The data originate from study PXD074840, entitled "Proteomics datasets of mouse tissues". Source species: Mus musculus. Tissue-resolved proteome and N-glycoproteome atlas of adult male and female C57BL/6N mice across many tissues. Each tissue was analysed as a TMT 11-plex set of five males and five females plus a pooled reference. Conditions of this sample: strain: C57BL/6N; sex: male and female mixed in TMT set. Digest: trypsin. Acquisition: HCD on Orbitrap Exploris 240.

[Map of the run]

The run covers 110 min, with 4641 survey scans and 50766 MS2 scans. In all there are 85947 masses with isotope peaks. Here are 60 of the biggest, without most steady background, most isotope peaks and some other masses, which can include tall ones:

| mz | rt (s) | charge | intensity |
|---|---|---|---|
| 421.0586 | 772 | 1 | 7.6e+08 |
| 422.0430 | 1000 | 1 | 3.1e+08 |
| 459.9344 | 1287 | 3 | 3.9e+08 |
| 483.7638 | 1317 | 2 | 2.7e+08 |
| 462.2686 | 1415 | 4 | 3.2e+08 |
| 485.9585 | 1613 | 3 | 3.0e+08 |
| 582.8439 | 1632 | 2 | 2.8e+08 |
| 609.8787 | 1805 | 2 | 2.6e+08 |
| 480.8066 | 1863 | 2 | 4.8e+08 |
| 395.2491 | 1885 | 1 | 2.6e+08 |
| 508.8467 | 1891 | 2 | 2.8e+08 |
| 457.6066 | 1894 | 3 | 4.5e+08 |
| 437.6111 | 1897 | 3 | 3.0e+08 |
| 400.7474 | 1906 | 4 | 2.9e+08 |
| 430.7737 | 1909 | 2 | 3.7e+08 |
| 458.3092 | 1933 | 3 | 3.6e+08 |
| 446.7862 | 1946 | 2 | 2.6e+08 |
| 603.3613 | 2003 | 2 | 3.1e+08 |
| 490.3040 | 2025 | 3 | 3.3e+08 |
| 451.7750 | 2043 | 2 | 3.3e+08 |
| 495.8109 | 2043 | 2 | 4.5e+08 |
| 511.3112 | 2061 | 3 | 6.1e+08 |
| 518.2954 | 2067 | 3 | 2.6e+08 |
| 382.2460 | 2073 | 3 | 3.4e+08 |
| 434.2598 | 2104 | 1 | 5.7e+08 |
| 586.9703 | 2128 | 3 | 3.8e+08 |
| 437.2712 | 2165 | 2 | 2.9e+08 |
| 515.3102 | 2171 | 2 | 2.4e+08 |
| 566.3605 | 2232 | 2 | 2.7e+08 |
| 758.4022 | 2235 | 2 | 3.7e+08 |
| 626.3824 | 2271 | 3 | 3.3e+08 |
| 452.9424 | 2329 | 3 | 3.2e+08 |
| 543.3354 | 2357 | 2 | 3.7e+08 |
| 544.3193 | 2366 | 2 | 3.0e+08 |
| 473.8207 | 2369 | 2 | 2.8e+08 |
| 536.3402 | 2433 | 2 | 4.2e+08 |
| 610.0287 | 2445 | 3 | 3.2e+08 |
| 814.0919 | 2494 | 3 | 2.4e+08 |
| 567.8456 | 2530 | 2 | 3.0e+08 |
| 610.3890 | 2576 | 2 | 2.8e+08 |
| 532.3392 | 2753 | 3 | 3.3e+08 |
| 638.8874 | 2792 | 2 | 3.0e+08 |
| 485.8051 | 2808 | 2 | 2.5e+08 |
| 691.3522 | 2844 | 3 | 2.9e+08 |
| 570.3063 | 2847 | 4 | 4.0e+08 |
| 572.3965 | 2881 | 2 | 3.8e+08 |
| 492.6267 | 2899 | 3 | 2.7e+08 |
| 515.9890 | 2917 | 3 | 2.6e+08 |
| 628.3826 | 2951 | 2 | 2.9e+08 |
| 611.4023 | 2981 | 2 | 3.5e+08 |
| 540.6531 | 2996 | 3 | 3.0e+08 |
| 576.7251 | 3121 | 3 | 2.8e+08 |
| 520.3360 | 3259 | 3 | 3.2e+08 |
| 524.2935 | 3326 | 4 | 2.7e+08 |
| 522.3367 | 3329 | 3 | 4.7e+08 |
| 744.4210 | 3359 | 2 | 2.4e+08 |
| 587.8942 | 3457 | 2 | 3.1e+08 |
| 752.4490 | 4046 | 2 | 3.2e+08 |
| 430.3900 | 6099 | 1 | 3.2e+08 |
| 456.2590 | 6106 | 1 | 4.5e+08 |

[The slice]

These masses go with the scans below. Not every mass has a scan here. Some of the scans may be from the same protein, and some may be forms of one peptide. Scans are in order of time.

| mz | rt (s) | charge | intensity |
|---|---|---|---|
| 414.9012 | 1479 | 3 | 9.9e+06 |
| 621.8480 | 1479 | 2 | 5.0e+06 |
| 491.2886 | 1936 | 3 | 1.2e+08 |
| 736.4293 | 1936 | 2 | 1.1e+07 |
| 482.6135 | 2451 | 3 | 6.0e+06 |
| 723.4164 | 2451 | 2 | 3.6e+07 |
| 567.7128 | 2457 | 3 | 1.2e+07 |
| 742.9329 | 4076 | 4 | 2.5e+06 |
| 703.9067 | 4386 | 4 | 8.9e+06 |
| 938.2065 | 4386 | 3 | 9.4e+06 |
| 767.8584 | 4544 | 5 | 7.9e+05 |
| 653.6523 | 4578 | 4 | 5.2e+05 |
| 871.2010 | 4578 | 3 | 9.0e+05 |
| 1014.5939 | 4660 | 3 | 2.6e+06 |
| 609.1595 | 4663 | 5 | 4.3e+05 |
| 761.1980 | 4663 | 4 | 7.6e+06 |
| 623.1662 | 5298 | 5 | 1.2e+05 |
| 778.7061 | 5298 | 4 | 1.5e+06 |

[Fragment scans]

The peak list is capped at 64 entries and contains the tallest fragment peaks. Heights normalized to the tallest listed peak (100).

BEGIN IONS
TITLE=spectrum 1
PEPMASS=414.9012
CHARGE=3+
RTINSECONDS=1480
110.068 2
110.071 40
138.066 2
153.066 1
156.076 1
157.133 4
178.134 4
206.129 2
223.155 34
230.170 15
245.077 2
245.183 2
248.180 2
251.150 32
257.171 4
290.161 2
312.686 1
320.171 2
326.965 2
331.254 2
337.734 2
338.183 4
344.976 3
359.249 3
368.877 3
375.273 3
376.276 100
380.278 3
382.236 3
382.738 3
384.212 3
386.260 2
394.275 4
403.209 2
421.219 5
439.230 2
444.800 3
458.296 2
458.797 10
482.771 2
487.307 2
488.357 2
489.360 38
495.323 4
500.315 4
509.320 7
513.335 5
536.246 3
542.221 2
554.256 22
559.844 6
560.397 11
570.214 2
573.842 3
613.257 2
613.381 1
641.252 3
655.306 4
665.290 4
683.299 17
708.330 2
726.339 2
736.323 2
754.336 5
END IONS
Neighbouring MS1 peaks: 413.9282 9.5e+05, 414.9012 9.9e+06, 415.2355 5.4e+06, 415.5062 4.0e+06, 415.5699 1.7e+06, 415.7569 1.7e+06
Ranked matches:
- HISTDEALK[TMT6plex] (confidence 0.99)
Protein: Peroxisomal bifunctional enzyme (Ehhadh, Q9DBM2)
Assigned peaks: 376.276 [y1], 489.360 [y2], 245.183 [y2++], 560.397 [y3], 251.150 [b2], 338.183 [b3], 439.230 [b4], 554.256 [b5], 683.299 [b6], 754.336 [b7], 359.249 [y1-NH3], 320.171 [b3-H2O], 421.219 [b4-H2O], 536.246 [b5-H2O], 665.290 [b6-H2O], 736.323 [b7-H2O], 223.155 [a2], 655.306 [a6], 726.339 [a7], 245.077 [internal DE], 110.071 [Imm-H], 230.170 [whole tag]

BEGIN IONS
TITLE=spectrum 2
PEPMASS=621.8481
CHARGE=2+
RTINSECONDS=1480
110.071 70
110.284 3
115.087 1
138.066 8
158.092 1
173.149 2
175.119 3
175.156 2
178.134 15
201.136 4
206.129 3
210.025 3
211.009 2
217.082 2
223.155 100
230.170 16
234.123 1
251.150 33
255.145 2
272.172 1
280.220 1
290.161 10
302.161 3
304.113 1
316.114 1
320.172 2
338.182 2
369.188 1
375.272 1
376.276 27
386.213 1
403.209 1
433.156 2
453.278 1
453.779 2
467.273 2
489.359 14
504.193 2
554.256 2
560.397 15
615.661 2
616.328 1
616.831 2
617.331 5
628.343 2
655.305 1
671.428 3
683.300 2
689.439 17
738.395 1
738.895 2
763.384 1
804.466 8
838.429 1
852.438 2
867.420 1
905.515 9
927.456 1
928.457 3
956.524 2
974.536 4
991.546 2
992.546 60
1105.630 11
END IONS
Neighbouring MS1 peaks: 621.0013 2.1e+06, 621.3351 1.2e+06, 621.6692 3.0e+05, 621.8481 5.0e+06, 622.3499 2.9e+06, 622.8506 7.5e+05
The same neutral mass as scan 1, at another charge and at about the same time. Recurring here: scan 1's b2, b3, b5, b6, y1, y2 and y3.
Ranked matches:
- HISTDEALK[TMT6plex] (confidence 0.99)
Protein: Peroxisomal bifunctional enzyme (Ehhadh, Q9DBM2)
Assigned peaks: 376.276 [y1], 489.359 [y2], 560.397 [y3], 689.439 [y4], 804.466 [y5], 905.515 [y6], 992.546 [y7], 1105.630 [y8], 251.150 [b2], 338.182 [b3], 554.256 [b5], 683.300 [b6], 867.420 [b8], 671.428 [y4-H2O], 974.536 [y7-H2O], 320.172 [b3-H2O], 223.155 [a2], 655.305 [a6], 217.082 [internal TD], 304.113 [internal STD], 316.114 [internal DEA], 433.156 [internal STDE], 110.071 [Imm-H], 230.170 [whole tag]

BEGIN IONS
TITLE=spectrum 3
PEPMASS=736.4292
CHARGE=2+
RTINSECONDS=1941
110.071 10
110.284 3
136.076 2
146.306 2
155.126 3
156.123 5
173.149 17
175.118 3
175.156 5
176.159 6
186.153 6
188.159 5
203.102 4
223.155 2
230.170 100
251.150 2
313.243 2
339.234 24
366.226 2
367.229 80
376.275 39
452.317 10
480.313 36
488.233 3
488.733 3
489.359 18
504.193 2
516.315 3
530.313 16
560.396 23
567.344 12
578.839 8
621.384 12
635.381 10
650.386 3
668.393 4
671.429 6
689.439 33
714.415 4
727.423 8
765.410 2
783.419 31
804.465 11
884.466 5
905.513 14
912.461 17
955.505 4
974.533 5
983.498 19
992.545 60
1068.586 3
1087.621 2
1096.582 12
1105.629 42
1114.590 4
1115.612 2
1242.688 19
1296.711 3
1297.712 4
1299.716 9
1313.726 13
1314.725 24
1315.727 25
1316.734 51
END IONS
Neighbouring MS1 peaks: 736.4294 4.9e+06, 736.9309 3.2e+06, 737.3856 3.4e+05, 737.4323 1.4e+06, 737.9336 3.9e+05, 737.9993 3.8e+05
Against scan 1, this peptide measures about 229.16 Da heavier. The peaks in common include scan 1's y1, y2 and y3. Moved by the same mass: scan 1's b2 to 480.313, b3 to 567.344, b4 to 668.393, b5 to 783.419, b6 to 912.461.
Ranked matches:
- [TMT6plex]-HISTDEALK[TMT6plex] (confidence 0.99)
Protein: Peroxisomal bifunctional enzyme (Ehhadh, Q9DBM2)
Assigned peaks: 376.275 [y1], 489.359 [y2], 560.396 [y3], 689.439 [y4], 804.465 [y5], 905.513 [y6], 992.545 [y7], 1105.629 [y8], 367.229 [b1], 480.313 [b2], 567.344 [b3], 668.393 [b4], 783.419 [b5], 912.461 [b6], 983.498 [b7], 1096.582 [b8], 671.429 [y4-H2O], 974.533 [y7-H2O], 1087.621 [y8-H2O], 650.386 [b4-H2O], 765.410 [b5-H2O], 339.234 [a1], 452.317 [a2], 884.466 [a6], 955.505 [a7], 1068.586 [a8], 727.423 [parent-H2O++], 110.071 [Imm-H], 230.170 [whole tag]

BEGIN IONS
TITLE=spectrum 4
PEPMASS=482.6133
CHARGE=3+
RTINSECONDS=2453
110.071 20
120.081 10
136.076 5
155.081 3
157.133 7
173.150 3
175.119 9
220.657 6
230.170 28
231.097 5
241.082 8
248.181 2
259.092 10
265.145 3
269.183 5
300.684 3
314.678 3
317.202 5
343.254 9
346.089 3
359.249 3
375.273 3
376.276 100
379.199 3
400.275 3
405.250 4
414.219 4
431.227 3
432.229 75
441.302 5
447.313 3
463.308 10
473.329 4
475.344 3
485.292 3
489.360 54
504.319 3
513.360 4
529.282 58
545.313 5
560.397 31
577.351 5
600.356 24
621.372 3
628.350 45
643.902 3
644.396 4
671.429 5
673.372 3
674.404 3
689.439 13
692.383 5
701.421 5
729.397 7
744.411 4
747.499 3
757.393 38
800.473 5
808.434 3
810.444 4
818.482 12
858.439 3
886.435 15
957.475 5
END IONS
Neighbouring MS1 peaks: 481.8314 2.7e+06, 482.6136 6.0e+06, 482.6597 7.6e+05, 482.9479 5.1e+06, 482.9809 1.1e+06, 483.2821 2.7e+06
Ranked matches:
- [TMT6plex]-SDPVEEAIK[TMT6plex] (confidence 0.99)
Protein: Peroxisomal bifunctional enzyme (Ehhadh, Q9DBM2)
Assigned peaks: 376.276 [y1], 489.360 [y2], 560.397 [y3], 689.439 [y4], 818.482 [y5], 317.202 [b1], 432.229 [b2], 529.282 [b3], 628.350 [b4], 757.393 [b5], 886.435 [b6], 957.475 [b7], 359.249 [y1-NH3], 671.429 [y4-H2O], 800.473 [y5-H2O], 414.219 [b2-H2O], 600.356 [a4], 729.397 [a5], 858.439 [a6], 231.097 [internal EE-CO], 241.082 [internal EE-H2O], 259.092 [internal EE], 230.170 [whole tag]
Likely co-fragmented peptide: [TMT6plex]-AVIMGAPGSGK[TMT6plex]/3 at m/z 482.62, with 400.275 [b2], 513.360 [b3], 577.351 [y4], 644.396 [b4], 674.404 [y5], 701.421 [b5]

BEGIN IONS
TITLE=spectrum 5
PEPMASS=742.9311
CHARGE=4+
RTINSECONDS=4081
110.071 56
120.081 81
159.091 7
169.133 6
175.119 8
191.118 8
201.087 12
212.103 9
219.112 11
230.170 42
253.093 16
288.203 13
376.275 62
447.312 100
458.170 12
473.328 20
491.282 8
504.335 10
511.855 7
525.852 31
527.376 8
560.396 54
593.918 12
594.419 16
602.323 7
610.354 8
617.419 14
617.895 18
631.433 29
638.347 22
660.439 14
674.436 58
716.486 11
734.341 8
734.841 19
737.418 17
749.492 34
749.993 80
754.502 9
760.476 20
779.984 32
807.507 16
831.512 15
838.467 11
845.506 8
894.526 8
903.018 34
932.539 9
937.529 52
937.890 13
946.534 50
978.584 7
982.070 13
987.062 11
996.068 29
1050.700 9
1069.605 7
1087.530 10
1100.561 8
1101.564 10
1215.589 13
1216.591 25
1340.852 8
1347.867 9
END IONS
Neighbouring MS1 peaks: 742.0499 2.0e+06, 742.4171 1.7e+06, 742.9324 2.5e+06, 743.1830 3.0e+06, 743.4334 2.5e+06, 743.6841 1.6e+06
Ranked matches:
- RILNK[TMT6plex]PVPSLPNMDSVFAEAIAK[TMT6plex] (confidence 0.99)
Protein: Peroxisomal bifunctional enzyme (Ehhadh, Q9DBM2)
Assigned peaks: 376.275 [y1], 447.312 [y2], 560.396 [y3], 631.433 [y4], 760.476 [y5], 831.512 [y6], 978.584 [y7], 1050.700 [b7], 525.852 [b7++], 617.895 [b9++], 1347.867 [b10], 674.436 [b10++], 779.984 [b12++], 845.506 [b13++], 903.018 [b14++], 946.534 [b15++], 996.068 [b16++], 1069.605 [b17++], 937.529 [b15-H2O++], 987.062 [b16-H2O++], 191.118 [internal FA-CO], 201.087 [internal AE], 212.103 [internal PN], 219.112 [internal FA], 458.170 [internal PNMD], 120.081 [Imm-F], 230.170 [whole tag]

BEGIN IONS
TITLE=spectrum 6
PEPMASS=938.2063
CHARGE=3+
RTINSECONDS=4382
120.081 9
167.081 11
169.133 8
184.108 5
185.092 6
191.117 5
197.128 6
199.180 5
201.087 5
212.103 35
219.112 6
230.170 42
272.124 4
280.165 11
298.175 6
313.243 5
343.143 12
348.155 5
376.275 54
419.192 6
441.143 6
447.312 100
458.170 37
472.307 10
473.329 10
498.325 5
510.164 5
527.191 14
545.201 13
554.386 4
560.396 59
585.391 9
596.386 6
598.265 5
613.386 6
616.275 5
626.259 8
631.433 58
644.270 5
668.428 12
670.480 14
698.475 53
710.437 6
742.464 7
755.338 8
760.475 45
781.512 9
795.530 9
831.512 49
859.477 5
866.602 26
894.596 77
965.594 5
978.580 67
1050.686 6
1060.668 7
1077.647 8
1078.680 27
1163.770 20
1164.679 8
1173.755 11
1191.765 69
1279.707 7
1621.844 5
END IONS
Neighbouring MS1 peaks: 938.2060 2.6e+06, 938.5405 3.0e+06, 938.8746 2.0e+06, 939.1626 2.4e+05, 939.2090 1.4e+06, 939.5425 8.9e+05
Relative to scan 5, the neutral mass is about 156.10 Da lighter. Shared peaks include scan 5's y1, y2, y3, y4, y5, y6 and y7. Shifted by that mass, divided by the ion's charge: scan 5's b7 to 894.596 (b6 here), b10 to 1191.765 (b9 here), b10++ to 596.386 (b9++ here).
Ranked matches:
- ILNK[TMT6plex]PVPSLPNMDSVFAEAIAK[TMT6plex] (confidence 0.99)
Protein: Peroxisomal bifunctional enzyme (Ehhadh, Q9DBM2)
Assigned peaks: 376.275 [y1], 447.312 [y2], 560.396 [y3], 631.433 [y4], 760.475 [y5], 831.512 [y6], 978.580 [y7], 1077.647 [y8], 1164.679 [y9], 1279.707 [y10], 1621.844 [y13], 698.475 [b4], 795.530 [b5], 894.596 [b6], 1078.680 [b8], 1191.765 [b9], 596.386 [b9++], 742.464 [y5-H2O], 1060.668 [b8-H2O], 1173.755 [b9-H2O], 859.477 [b14-H2O++], 199.180 [a2], 670.480 [a4], 866.602 [a6], 1050.686 [a8], 1163.770 [a9], 167.081 [internal PS-H2O], 169.133 [internal PV-CO], 184.108 [internal PN-CO], 185.092 [internal PS], 191.117 [internal FA-CO], 197.128 [internal PV], 201.087 [internal AE], 212.103 [internal PN], 219.112 [internal FA], 272.124 [internal AEA], 280.165 [internal PSL-H2O], 298.175 [internal PSL], 343.143 [internal PNM], 348.155 [internal FAE], 419.192 [internal FAEA], 458.170 [internal PNMD], 472.307 [internal NK[TMT6plex]], 545.201 [internal PNMDS], 554.386 [internal K[TMT6plex]PV], 585.391 [internal LNK[TMT6plex]], 644.270 [internal PNMDSV], 668.428 [internal NK[TMT6plex]PV], 120.081 [Imm-F], 230.170 [whole tag]

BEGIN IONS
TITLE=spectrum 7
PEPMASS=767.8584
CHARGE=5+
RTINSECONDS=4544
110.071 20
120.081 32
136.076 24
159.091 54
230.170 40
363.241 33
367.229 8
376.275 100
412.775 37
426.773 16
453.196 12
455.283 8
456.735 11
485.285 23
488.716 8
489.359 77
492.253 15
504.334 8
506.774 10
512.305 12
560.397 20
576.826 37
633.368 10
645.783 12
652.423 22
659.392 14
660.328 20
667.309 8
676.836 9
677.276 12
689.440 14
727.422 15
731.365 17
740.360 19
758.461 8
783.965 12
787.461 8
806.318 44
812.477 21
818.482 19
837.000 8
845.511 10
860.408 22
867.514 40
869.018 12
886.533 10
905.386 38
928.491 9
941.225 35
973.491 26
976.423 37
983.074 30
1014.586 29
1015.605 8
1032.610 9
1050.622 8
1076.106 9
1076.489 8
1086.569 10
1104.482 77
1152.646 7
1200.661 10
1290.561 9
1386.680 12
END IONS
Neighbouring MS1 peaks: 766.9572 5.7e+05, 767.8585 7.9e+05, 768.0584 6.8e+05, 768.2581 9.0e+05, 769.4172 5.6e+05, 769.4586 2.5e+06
Compared with scan 3, this peptide measures about 2363.41 Da heavier. Shared peaks include that scan's b1, y1, y2, y3 and y4.
Ranked matches:
- [TMT6plex]-HISTDEALK[TMT6plex]LGILDVVVK[TMT6plex]SDPVEEAIK[TMT6plex] (confidence 0.99)
Protein: Peroxisomal bifunctional enzyme (Ehhadh, Q9DBM2)
Assigned peaks: 376.275 [y1], 489.359 [y2], 560.397 [y3], 689.440 [y4], 818.482 [y5], 787.461 [y10++], 837.000 [y11++], 886.533 [y12++], 367.229 [b1], 456.735 [b6++], 492.253 [b7++], 727.422 [b9++], 485.285 [b9+++], 783.965 [b10++], 812.477 [b11++], 869.018 [b12++], 983.074 [b14++], 1032.610 [b15++], 941.225 [b20+++], 659.392 [internal VK[TMT6plex]SD], 110.071 [Imm-H], 230.170 [whole tag]
Likely co-fragmented peptide: [TMT6plex]-DC[Carbamidomethyl]GDEVAQWFTNYLK[TMT6plex]/3 at m/z 768.72, with 652.423 [y3], 677.276 [b4], 806.318 [b5], 867.514 [y5], 905.386 [b6], 976.423 [b7], 1014.586 [y6], 1104.482 [b8], 1200.661 [y7], 1290.561 [b9]

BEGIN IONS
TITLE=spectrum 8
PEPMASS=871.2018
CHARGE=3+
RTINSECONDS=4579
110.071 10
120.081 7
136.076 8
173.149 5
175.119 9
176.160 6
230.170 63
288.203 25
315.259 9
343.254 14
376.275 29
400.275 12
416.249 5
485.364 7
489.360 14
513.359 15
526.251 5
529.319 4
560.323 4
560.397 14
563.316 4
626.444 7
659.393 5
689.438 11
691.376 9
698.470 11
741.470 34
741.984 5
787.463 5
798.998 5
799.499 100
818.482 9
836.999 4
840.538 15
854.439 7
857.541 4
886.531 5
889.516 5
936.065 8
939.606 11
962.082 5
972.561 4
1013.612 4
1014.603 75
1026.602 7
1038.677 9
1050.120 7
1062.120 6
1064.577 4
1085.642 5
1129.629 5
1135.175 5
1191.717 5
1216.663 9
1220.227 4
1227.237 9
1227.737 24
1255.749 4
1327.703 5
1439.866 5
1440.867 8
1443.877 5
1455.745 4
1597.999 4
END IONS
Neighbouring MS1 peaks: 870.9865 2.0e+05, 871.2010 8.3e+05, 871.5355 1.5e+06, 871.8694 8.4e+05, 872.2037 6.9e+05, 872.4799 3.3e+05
Against scan 4, the neutral mass is about 1165.77 Da heavier. The peaks in common include that scan's y1, y2, y3, y4 and y5. Shifted by that mass: that scan's b2 to 1597.999 (b11 here).
Ranked matches:
- [TMT6plex]-LGILDVVVK[TMT6plex]SDPVEEAIK[TMT6plex] (confidence 0.99)
Protein: Peroxisomal bifunctional enzyme (Ehhadh, Q9DBM2)
Assigned peaks: 376.275 [y1], 489.360 [y2], 560.397 [y3], 689.438 [y4], 818.482 [y5], 1014.603 [y7], 1129.629 [y8], 1216.663 [y9], 787.463 [y10++], 836.999 [y11++], 886.531 [y12++], 936.065 [y13++], 1050.120 [y15++], 1135.175 [y17++], 343.254 [b1], 400.275 [b2], 513.359 [b3], 626.444 [b4], 741.470 [b5], 840.538 [b6], 939.606 [b7], 1038.677 [b8], 698.470 [b9++], 741.984 [b10++], 1597.999 [b11], 799.499 [b11++], 962.082 [b14++], 1026.602 [b15++], 1062.120 [b16++], 315.259 [a1], 485.364 [a3], 526.251 [internal PVEEA], 560.323 [internal K[TMT6plex]SD], 659.393 [internal VK[TMT6plex]SD], 230.170 [whole tag]

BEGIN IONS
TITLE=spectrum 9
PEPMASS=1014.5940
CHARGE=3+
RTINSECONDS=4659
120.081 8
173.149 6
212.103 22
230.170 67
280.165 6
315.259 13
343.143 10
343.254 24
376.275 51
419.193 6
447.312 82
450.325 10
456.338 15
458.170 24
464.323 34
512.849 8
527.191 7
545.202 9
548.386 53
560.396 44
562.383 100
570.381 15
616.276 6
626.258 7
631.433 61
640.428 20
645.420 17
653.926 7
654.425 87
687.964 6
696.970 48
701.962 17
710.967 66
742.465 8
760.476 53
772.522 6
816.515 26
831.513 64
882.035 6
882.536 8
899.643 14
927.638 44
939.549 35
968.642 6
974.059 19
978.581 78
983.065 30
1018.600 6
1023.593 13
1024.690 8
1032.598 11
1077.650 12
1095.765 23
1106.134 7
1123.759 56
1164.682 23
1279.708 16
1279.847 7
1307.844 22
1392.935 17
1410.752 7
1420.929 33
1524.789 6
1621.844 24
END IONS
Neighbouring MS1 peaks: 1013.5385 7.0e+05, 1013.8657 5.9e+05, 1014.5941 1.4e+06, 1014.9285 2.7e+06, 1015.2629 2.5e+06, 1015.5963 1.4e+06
Relative to scan 6, this peptide measures about 229.16 Da heavier. Shared peaks include scan 6's y4, y5, y6, y7, y8, y9, y10 and y13. Shifted by that mass: scan 6's b4 to 927.638, b5 to 1024.690, b6 to 1123.759, b8 to 1307.844, b9 to 1420.929.
Ranked matches:
- [TMT6plex]-ILNK[TMT6plex]PVPSLPNMDSVFAEAIAK[TMT6plex] (confidence 0.99)
Protein: Peroxisomal bifunctional enzyme (Ehhadh, Q9DBM2)
Assigned peaks: 376.275 [y1], 447.312 [y2], 560.396 [y3], 631.433 [y4], 760.476 [y5], 831.513 [y6], 978.581 [y7], 1077.650 [y8], 1164.682 [y9], 1279.708 [y10], 1410.752 [y11], 1524.789 [y12], 1621.844 [y13], 343.254 [b1], 456.338 [b2], 570.381 [b3], 927.638 [b4], 464.323 [b4++], 1024.690 [b5], 512.849 [b5++], 1123.759 [b6], 562.383 [b6++], 1307.844 [b8], 654.425 [b8++], 1420.929 [b9], 710.967 [b9++], 816.515 [b11++], 882.035 [b12++], 939.549 [b13++], 983.065 [b14++], 1032.598 [b15++], 1106.134 [b16++], 742.465 [y5-H2O], 645.420 [b8-H2O++], 701.962 [b9-H2O++], 974.059 [b14-H2O++], 1023.593 [b15-H2O++], 315.259 [a1], 899.643 [a4], 1095.765 [a6], 1279.847 [a8], 1392.935 [a9], 212.103 [internal PN], 343.143 [internal PNM], 419.193 [internal FAEA], 458.170 [internal PNMD], 545.202 [internal PNMDS], 120.081 [Imm-F], 230.170 [whole tag], 882.536 [b12++ isotope]

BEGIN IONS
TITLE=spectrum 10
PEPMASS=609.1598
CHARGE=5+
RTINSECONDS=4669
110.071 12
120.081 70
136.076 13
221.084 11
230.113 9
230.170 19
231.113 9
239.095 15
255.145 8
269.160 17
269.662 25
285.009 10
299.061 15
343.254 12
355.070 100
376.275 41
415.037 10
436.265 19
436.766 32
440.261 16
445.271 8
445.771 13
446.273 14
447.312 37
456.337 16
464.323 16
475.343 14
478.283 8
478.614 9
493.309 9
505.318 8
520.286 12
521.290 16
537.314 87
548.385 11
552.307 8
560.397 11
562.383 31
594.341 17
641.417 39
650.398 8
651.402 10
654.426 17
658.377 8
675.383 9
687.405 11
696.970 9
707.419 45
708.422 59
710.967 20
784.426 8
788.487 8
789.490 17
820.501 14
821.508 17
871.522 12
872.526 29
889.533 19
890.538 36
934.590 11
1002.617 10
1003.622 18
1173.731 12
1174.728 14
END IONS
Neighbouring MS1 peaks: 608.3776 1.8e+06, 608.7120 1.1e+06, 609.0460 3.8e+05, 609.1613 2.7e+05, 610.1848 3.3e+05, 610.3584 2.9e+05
Same neutral mass as scan 9, at another charge and at about the same time. Recurring here: that scan's b2, b4++, b6++, b8++, b9++, y1, y2 and y3.
Ranked matches:
- [TMT6plex]-ILNK[TMT6plex]PVPSLPNMDSVFAEAIAK[TMT6plex] (confidence 0.90)
Protein: Peroxisomal bifunctional enzyme (Ehhadh, Q9DBM2)
Assigned peaks: 376.275 [y1], 447.312 [y2], 560.397 [y3], 343.254 [b1], 456.337 [b2], 464.323 [b4++], 562.383 [b6++], 654.426 [b8++], 710.967 [b9++], 120.081 [Imm-F], 230.170 [whole tag]
Likely co-fragmented peptide: [TMT6plex]-LLGQFTLIGIPPAPR/3 at m/z 608.04, with 440.261 [y4], 537.314 [y5], 641.417 [b4], 650.398 [y6], 707.419 [y7], 788.487 [b5], 820.501 [y8], 889.533 [b6], 1002.617 [b7]

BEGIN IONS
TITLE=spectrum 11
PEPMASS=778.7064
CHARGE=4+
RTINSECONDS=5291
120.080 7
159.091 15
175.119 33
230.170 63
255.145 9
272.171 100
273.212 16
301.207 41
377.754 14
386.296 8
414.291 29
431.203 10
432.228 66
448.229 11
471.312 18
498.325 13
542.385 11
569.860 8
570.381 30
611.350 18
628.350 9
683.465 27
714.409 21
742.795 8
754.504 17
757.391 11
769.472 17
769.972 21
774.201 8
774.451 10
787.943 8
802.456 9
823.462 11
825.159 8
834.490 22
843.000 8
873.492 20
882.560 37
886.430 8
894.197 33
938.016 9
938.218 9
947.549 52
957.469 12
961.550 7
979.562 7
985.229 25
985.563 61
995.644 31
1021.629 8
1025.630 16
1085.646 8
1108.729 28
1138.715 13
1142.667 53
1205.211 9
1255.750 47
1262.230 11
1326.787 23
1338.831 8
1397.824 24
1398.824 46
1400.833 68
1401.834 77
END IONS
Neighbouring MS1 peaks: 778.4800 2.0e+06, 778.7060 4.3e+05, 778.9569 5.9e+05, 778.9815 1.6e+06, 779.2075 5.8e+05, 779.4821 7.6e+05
Relative to scan 4, the neutral mass is about 1665.98 Da heavier. Shared peaks include scan 4's b2, b4, b5, b6 and b7.
Ranked matches:
- [TMT6plex]-SDPVEEAIK[TMT6plex]FAQTVIGK[TMT6plex]PIEPR (confidence 0.99)
Protein: Peroxisomal bifunctional enzyme (Ehhadh, Q9DBM2)
Assigned peaks: 175.119 [y1], 272.171 [y2], 611.350 [y5], 1025.630 [y7], 1138.715 [y8], 569.860 [y8++], 1338.831 [y10], 769.472 [y12++], 843.000 [y13++], 1021.629 [y14++], 742.795 [y16+++], 894.197 [y20+++], 432.228 [b2], 628.350 [b4], 757.391 [b5], 886.430 [b6], 957.469 [b7], 714.409 [b9++], 787.943 [b10++], 823.462 [b11++], 938.016 [b13++], 834.490 [b17+++], 947.549 [b20+++], 255.145 [y2-NH3], 774.201 [parent-H2O++++], 774.451 [parent-NH3++++], 542.385 [internal AIK[TMT6plex]], 120.080 [Imm-F], 230.170 [whole tag], 769.972 [y12++ isotope]
Likely co-fragmented peptide: [TMT6plex]-ALGVLAQLIWSR/2 at m/z 778.48, with 414.291 [b2], 448.229 [y3], 471.312 [b3], 570.381 [b4], 683.465 [b5], 754.504 [b6], 802.456 [y6], 873.492 [y7], 882.560 [b7], 995.644 [b8], 1085.646 [y9], 1108.729 [b9], 1142.667 [y10], 1255.750 [y11]

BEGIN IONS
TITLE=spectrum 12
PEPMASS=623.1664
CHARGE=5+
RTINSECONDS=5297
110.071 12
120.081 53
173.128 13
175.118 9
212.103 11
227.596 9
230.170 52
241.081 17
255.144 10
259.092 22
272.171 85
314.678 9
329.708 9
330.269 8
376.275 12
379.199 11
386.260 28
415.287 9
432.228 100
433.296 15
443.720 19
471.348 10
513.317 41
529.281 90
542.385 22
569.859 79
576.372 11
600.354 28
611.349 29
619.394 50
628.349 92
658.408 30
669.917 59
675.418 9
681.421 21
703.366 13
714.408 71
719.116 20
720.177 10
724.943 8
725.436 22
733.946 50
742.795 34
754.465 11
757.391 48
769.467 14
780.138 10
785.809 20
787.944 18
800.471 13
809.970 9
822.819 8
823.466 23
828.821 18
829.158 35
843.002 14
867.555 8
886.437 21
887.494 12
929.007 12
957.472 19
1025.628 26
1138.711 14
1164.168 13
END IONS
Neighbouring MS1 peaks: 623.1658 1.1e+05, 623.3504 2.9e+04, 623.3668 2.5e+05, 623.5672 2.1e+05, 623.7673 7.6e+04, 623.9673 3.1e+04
The same neutral mass as scan 11, in a different charge state and at about the same time. The peaks in common include that scan's y2, y5, y7, y8, y8++, y12++, y13++ and y16+++.
Ranked matches:
- [TMT6plex]-SDPVEEAIK[TMT6plex]FAQTVIGK[TMT6plex]PIEPR (confidence 0.99)
Protein: Peroxisomal bifunctional enzyme (Ehhadh, Q9DBM2)
Assigned peaks: 175.118 [y1], 272.171 [y2], 611.349 [y5], 1025.628 [y7], 513.317 [y7++], 1138.711 [y8], 569.859 [y8++], 619.394 [y9++], 669.917 [y10++], 733.946 [y11++], 769.467 [y12++], 843.002 [y13++], 681.421 [y14+++], 719.116 [y15+++], 742.795 [y16+++], 785.809 [y17+++], 828.821 [y18+++], 432.228 [b2], 529.281 [b3], 628.349 [b4], 757.391 [b5], 886.437 [b6], 957.472 [b7], 714.408 [b9++], 787.944 [b10++], 823.466 [b11++], 887.494 [b12++], 255.144 [y2-NH3], 724.943 [y11-H2O++], 725.436 [y11-NH3++], 929.007 [b13-H2O++], 600.354 [a4], 241.081 [internal EE-H2O], 259.092 [internal EE], 415.287 [internal GK[TMT6plex]], 471.348 [internal IK[TMT6plex]], 542.385 [internal AIK[TMT6plex]], 576.372 [internal K[TMT6plex]FA], 120.081 [Imm-F], 230.170 [whole tag], 829.158 [y18+++ isotope]

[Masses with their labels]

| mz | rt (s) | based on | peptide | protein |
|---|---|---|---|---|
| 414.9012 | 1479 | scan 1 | HISTDEALK[TMT6plex] | Ehhadh |
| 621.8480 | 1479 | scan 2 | HISTDEALK[TMT6plex] | Ehhadh |
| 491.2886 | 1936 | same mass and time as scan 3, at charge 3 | [TMT6plex]-HISTDEALK[TMT6plex] | Ehhadh |
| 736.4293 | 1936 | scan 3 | [TMT6plex]-HISTDEALK[TMT6plex] | Ehhadh |
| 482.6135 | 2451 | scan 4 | [TMT6plex]-SDPVEEAIK[TMT6plex] | Ehhadh |
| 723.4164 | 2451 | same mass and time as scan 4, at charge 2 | [TMT6plex]-SDPVEEAIK[TMT6plex] | Ehhadh |
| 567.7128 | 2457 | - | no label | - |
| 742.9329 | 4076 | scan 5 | RILNK[TMT6plex]PVPSLPNMDSVFAEAIAK[TMT6plex] | Ehhadh |
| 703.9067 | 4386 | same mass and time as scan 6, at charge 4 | ILNK[TMT6plex]PVPSLPNMDSVFAEAIAK[TMT6plex] | Ehhadh |
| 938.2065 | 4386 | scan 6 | ILNK[TMT6plex]PVPSLPNMDSVFAEAIAK[TMT6plex] | Ehhadh |
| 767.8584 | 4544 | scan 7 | [TMT6plex]-HISTDEALK[TMT6plex]LGILDVVVK[TMT6plex]SDPVEEAIK[TMT6plex] | Ehhadh |
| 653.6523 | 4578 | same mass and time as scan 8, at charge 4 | [TMT6plex]-LGILDVVVK[TMT6plex]SDPVEEAIK[TMT6plex] | Ehhadh |
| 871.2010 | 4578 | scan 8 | [TMT6plex]-LGILDVVVK[TMT6plex]SDPVEEAIK[TMT6plex] | Ehhadh |
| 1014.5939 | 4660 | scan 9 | [TMT6plex]-ILNK[TMT6plex]PVPSLPNMDSVFAEAIAK[TMT6plex] | Ehhadh |
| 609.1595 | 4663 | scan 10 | [TMT6plex]-ILNK[TMT6plex]PVPSLPNMDSVFAEAIAK[TMT6plex] | Ehhadh |
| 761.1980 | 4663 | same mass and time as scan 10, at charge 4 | [TMT6plex]-ILNK[TMT6plex]PVPSLPNMDSVFAEAIAK[TMT6plex] | Ehhadh |
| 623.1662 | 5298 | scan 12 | [TMT6plex]-SDPVEEAIK[TMT6plex]FAQTVIGK[TMT6plex]PIEPR | Ehhadh |
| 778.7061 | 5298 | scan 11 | [TMT6plex]-SDPVEEAIK[TMT6plex]FAQTVIGK[TMT6plex]PIEPR | Ehhadh |

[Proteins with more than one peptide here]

- Scans 1, 2, 3, 4, 5, 6, 7, 8, 9, 10, 11 and 12: 7 peptides of Peroxisomal bifunctional enzyme (Ehhadh, Q9DBM2). These scans cover residues 155-217 of its 718 residues.